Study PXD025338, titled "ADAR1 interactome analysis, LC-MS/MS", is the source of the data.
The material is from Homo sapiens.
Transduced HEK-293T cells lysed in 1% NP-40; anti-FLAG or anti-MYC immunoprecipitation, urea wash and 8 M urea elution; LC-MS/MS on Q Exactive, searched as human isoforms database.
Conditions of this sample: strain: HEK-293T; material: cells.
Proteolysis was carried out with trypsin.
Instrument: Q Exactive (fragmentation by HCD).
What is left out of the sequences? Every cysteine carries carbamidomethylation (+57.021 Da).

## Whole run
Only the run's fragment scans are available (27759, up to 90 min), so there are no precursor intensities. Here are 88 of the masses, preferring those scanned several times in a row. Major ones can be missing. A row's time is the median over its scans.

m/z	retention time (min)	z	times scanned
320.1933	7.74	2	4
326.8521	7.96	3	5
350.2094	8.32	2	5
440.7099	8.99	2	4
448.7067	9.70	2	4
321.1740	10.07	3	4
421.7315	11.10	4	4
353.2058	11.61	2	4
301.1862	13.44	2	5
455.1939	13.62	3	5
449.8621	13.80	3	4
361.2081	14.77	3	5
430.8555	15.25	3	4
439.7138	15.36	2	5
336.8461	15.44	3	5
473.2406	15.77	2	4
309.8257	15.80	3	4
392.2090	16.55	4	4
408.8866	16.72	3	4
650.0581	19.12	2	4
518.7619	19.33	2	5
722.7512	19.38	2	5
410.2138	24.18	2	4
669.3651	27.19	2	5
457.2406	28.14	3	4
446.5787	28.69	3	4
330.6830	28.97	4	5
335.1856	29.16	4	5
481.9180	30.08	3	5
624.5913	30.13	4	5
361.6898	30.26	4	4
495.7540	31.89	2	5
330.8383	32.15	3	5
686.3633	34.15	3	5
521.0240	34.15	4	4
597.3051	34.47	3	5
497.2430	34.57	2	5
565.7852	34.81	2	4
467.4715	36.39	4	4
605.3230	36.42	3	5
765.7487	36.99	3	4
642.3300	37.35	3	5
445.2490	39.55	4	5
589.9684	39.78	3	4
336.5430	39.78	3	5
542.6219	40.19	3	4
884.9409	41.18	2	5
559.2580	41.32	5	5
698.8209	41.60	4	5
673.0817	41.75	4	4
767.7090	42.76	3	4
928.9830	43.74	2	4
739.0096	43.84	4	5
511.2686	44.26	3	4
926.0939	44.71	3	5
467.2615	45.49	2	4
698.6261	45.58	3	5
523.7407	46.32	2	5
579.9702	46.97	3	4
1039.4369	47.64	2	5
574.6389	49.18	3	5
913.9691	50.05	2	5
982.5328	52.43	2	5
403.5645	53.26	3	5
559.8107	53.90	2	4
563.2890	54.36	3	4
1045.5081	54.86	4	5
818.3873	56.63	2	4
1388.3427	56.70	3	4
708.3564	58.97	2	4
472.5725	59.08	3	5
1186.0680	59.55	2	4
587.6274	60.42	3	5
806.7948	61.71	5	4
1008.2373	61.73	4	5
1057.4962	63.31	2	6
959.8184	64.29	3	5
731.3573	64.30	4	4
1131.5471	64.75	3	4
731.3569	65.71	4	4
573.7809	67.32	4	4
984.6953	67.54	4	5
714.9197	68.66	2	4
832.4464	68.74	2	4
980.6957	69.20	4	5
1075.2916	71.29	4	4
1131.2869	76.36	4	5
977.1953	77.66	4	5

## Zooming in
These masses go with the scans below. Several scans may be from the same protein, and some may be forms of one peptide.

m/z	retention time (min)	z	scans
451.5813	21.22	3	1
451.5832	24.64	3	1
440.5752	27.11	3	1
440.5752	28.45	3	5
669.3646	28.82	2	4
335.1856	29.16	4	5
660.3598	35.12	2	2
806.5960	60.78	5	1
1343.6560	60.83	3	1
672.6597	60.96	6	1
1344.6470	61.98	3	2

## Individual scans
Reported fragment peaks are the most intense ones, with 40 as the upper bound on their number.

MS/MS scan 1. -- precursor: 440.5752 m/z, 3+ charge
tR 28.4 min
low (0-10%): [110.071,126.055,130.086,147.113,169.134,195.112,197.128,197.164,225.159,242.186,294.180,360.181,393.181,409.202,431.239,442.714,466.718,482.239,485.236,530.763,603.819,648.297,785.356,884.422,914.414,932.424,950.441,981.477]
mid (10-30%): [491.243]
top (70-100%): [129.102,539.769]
Ion assignments:
ion	m/z
imm(H)	110.071
y1-H2O	129.102
y1-NH3	130.086
y1	147.113
internal-PV-CO	169.134
internal-PP	195.112
internal-PV	197.128
b2-NH3	225.159
b2	242.186
internal-PPV	294.180
y10+++	360.181
y7++	393.181
internal-PPVH	431.239
y8++	442.714
y9-H2O++	482.239
y5	485.236
y9++	491.243
y10-H2O++	530.763
y10++	539.769
y11++	603.819
y6	648.297
y7	785.356
y8	884.422
y9	981.477
Top hit: LKPPVHYN(-17.03)GPSK (0.70)
Protein: Double-stranded RNA-specific adenosine deaminase (ADAR, P55265), if the peptide is right

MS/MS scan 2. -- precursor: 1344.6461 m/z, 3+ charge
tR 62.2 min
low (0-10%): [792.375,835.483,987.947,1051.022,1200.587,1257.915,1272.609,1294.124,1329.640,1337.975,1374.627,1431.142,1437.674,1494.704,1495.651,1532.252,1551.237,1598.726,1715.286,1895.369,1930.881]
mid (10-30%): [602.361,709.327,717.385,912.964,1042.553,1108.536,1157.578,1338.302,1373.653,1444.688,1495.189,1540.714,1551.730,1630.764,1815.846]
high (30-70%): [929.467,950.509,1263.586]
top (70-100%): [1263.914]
Ion assignments:
ion	m/z
y5	602.361
internal-PPVHYN(+0.98)	709.327
y6	717.385
b7	835.483
b17++	912.964
y8	929.467
b8	950.509
y9	1042.553
b19++	1051.022
y10	1157.578
b22++	1200.587
y34+++	1263.586
y34+++ isotope	1263.914
y11	1272.609
parent-H2O+++	1337.975
parent-NH3+++	1338.302
y12	1373.653
y13	1444.688
b27++	1494.704
y28++	1540.714
b28++	1551.237
b28++ isotope	1551.730
y14	1630.764
y16	1815.846
Top hit: LKPPVHYN(+0.98)GPSKAGYVDFENGQWATDDIPDDLNSIR with an M+2 precursor (0.90)
Protein: Double-stranded RNA-specific adenosine deaminase (ADAR, P55265)

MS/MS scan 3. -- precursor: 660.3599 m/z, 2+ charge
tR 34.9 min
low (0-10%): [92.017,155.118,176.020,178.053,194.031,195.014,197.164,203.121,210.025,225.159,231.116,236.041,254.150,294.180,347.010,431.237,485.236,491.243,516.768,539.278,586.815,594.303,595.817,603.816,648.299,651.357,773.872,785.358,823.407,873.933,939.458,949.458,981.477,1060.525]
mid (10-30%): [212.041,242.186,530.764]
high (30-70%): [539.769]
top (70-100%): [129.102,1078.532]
Ion assignments:
ion	m/z
y1-H2O	129.102
b2-NH3	225.159
b2	242.186
internal-PPV	294.180
internal-PPVH	431.237
y5	485.236
y9++	491.243
y10-H2O++	530.764
y10++	539.769
internal-PPVHY	594.303
y11++	603.816
y6	648.299
parent-H2O++	651.357
y7	785.358
y9	981.477
y10-H2O	1060.525
y10	1078.532
Top hit: LKPPVHYN(-17.03)GPSK (0.65)
Protein: Double-stranded RNA-specific adenosine deaminase (ADAR, P55265), if the peptide is right

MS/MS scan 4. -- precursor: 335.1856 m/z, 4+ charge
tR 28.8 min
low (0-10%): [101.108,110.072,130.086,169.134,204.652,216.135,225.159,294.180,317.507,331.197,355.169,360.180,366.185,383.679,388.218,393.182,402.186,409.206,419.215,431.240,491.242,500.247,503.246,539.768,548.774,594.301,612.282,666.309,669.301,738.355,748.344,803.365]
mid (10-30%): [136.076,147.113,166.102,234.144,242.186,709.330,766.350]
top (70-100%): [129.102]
Ion assignments:
ion	m/z
imm(K)	101.108
imm(H)	110.072
y1-H2O	129.102
y1-NH3	130.086
imm(Y)	136.076
y1	147.113
y3++	166.102
y2-H2O	216.135
b2-NH3	225.159
y2	234.144
b2	242.186
internal-PPV	294.180
b8+++	317.507
y3	331.197
y10+++	366.185
y4	388.218
y7-H2O++	393.182
y7++	402.186
internal-PPVH	431.240
y9-H2O++	491.242
y9++	500.247
y5	503.246
y10-H2O++	539.768
y10++	548.774
internal-PPVHY	594.301
y6	666.309
internal-PVHYN(+0.98)G	669.301
internal-PPVHYN(+0.98)	709.330
y7	803.365
Top hit: LKPPVHYN(+0.98)GPSK (0.99)
Protein: Double-stranded RNA-specific adenosine deaminase (ADAR, P55265)

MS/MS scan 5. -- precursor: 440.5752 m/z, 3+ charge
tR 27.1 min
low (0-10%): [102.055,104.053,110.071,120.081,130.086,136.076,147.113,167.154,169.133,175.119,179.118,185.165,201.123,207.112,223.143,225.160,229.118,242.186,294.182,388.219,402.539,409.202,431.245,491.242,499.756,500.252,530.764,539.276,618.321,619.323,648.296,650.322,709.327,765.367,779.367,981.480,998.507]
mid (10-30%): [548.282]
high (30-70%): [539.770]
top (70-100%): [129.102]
Ion assignments: none made
Top hit: unassigned

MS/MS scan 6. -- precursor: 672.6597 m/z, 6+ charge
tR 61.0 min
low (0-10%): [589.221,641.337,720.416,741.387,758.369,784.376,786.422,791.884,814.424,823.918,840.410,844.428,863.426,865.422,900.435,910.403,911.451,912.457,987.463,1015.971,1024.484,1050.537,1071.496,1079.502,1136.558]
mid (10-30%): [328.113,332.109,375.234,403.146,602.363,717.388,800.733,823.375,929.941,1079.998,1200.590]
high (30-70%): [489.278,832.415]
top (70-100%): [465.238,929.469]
Ion assignments:
ion	m/z
internal-PDD	328.113
internal-TDD	332.109
y3	375.234
internal-ATDD	403.146
y8++	465.238
y4	489.278
y5	602.363
y6	717.388
b22+++	800.733
y7	832.415
y8-H2O	911.451
y8-H2O isotope	912.457
y8	929.469
b19++	1050.537
b21++	1136.558
b22++	1200.590
Top hit: LKPPVHYNGPSKAGYVDFEN(+0.98)GQWATDDIPDDLNSIR with an M+1 precursor (0.55) or LKPPVHYN(+0.98)GPSKAGYVDFENGQWATDDIPDDLNSIR with an M+1 precursor (0.30)
Protein: Double-stranded RNA-specific adenosine deaminase (ADAR, P55265)

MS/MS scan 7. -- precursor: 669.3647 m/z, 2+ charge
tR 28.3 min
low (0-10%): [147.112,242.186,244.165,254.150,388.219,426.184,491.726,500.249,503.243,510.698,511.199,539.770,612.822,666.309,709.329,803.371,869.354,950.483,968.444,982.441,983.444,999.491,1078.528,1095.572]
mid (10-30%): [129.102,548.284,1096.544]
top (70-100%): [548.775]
The same neutral mass as scan 4, in a different charge state. Shared peaks include scan 4's b2, y1, y4, y5, y6, y7, y9++ and y10++.
Ion assignments:
ion	m/z
y1-H2O	129.102
y1	147.112
b2	242.186
y4	388.219
y9++	500.249
y5	503.243
y10-H2O++	539.770
y10++	548.775
y11++	612.822
y6	666.309
internal-PPVHYN(+0.98)	709.329
y7	803.371
y9	999.491
y10-H2O	1078.528
y10	1096.544
Top hit: LKPPVHYN(+0.98)GPSK (0.98)
Protein: Double-stranded RNA-specific adenosine deaminase (ADAR, P55265)

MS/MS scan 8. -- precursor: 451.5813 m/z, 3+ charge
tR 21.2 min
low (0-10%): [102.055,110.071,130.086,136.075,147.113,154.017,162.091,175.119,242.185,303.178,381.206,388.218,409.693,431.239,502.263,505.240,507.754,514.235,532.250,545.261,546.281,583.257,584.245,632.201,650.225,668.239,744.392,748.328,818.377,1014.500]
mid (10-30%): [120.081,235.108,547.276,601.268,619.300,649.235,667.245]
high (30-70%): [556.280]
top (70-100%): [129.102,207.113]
Compared with scan 7, this peptide measures about 15.01 Da heavier. Recurring here: that scan's b2, y1 and y4. Moved by the same mass, divided by the ion's charge: scan 7's y7 to 818.377, y9 to 1014.500, y9++ to 507.754, y10++ to 556.280.
Ion assignments:
ion	m/z
imm(H)	110.071
y1-H2O	129.102
y1-NH3	130.086
imm(Y)	136.075
y1	147.113
b2	242.185
y4	388.218
y7++	409.693
y5	502.263
y9++	507.754
y10-H2O++	547.276
y10++	556.280
y7	818.377
y9	1014.500
Top hit: LKPPVH(+15.99)YNGPSK (0.75)
Protein: Double-stranded RNA-specific adenosine deaminase (ADAR, P55265), if the peptide is right

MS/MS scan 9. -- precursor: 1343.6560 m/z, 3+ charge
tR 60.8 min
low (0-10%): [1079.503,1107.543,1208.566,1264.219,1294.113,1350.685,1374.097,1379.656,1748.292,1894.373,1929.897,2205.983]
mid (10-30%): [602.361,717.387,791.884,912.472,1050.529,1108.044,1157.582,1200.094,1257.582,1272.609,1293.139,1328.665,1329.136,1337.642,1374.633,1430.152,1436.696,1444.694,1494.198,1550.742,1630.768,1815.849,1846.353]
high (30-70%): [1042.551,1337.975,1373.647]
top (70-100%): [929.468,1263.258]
Ion assignments:
ion	m/z
y5	602.361
y6	717.387
b17++	912.472
y8	929.468
y9	1042.551
b19++	1050.529
b20++	1107.543
b20++ isotope	1108.044
y10	1157.582
b22++	1200.094
y34+++	1263.258
y11	1272.609
b23++	1293.139
b24++	1328.665
parent-H2O+++	1337.642
parent-NH3+++	1337.975
y12	1373.647
b26++	1436.696
y13	1444.694
b27++	1494.198
b28++	1550.742
y14	1630.768
y16	1815.849
y34++	1894.373
y17	1929.897
y19	2205.983
Top hit: LKPPVHYNGPSKAGYVDFENGQWATDDIPDDLNSIR (0.90)
Protein: Double-stranded RNA-specific adenosine deaminase (ADAR, P55265)

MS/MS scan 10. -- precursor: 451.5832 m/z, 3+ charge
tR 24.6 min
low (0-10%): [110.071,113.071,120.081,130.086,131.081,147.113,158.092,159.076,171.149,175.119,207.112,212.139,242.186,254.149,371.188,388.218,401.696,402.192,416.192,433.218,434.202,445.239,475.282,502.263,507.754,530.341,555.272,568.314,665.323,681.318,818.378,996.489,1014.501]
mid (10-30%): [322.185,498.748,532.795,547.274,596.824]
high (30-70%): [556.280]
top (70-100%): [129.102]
Against scan 7, this peptide measures about 15.01 Da heavier. Shared peaks include scan 7's b2, y1 and y4. Shifted by that mass, divided by the ion's charge: scan 7's y7 to 818.378, y9 to 1014.501, y9++ to 507.754, y10++ to 556.280.
Ion assignments:
ion	m/z
imm(H)	110.071
y1-H2O	129.102
y1-NH3	130.086
y1	147.113
b2	242.186
y4-NH3	371.188
y4	388.218
internal-VH(+15.99)Y	416.192
y9-H2O++	498.748
y5	502.263
y9++	507.754
y10-H2O++	547.274
y10++	556.280
y6	665.323
y7	818.378
y9-H2O	996.489
y9	1014.501
Top hit: LKPPVH(+15.99)YNGPSK (0.60) or LKPP(+15.99)VHYNGPSK (0.15)
Protein: Double-stranded RNA-specific adenosine deaminase (ADAR, P55265), if the peptide is right

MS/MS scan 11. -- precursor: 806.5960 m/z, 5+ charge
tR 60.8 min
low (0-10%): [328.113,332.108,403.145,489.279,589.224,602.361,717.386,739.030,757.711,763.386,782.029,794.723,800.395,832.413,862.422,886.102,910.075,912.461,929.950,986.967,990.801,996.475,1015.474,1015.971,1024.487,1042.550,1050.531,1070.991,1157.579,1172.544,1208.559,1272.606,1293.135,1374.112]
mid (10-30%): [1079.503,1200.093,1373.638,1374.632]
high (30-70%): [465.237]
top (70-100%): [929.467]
Same neutral mass as scan 9, at another charge and at about the same time. Recurring here: scan 9's b22++, b23++, y5, y6, y8, y9, y10 and y11.
Ion assignments:
ion	m/z
internal-PDD	328.113
internal-TDD	332.108
internal-ATDD	403.145
y8++	465.237
y4	489.279
y5	602.361
y6	717.386
b21+++	757.711
b22+++	800.395
y7	832.413
b23+++	862.422
b24+++	886.102
y8	929.467
b27+++	996.475
y9	1042.550
b19++	1050.531
y10	1157.579
b22++	1200.093
y11	1272.606
b23++	1293.135
Top hit: LKPPVHYNGPSKAGYVDFENGQWATDDIPDDLNSIR (0.90)
Protein: Double-stranded RNA-specific adenosine deaminase (ADAR, P55265)

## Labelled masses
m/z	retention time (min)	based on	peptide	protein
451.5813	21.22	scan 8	LKPPVH(+15.99)YNGPSK (uncertain)	ADAR, if the peptide is right
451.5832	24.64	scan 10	LKPPVH(+15.99)YNGPSK (uncertain)	ADAR, if the peptide is right
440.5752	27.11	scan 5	unassigned	-
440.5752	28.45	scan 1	LKPPVHYN(-17.03)GPSK (uncertain)	ADAR, if the peptide is right
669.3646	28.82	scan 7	LKPPVHYN(+0.98)GPSK	ADAR
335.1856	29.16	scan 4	LKPPVHYN(+0.98)GPSK	ADAR
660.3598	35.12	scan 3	LKPPVHYN(-17.03)GPSK (uncertain)	ADAR, if the peptide is right
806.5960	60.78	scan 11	LKPPVHYNGPSKAGYVDFENGQWATDDIPDDLNSIR	ADAR
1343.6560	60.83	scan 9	LKPPVHYNGPSKAGYVDFENGQWATDDIPDDLNSIR	ADAR
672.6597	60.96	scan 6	LKPPVHYNGPSKAGYVDFEN(+0.98)GQWATDDIPDDLNSIR with an M+1 precursor (uncertain)	ADAR
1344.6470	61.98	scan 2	LKPPVHYN(+0.98)GPSKAGYVDFENGQWATDDIPDDLNSIR with an M+2 precursor	ADAR

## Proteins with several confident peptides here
- Scans 2, 4, 6, 7, 9 and 11: 2 peptides of Double-stranded RNA-specific adenosine deaminase (ADAR, P55265). These scans cover residues 432-467 of its 1226 residues. Scans 1, 3, 8 and 10 may belong here too.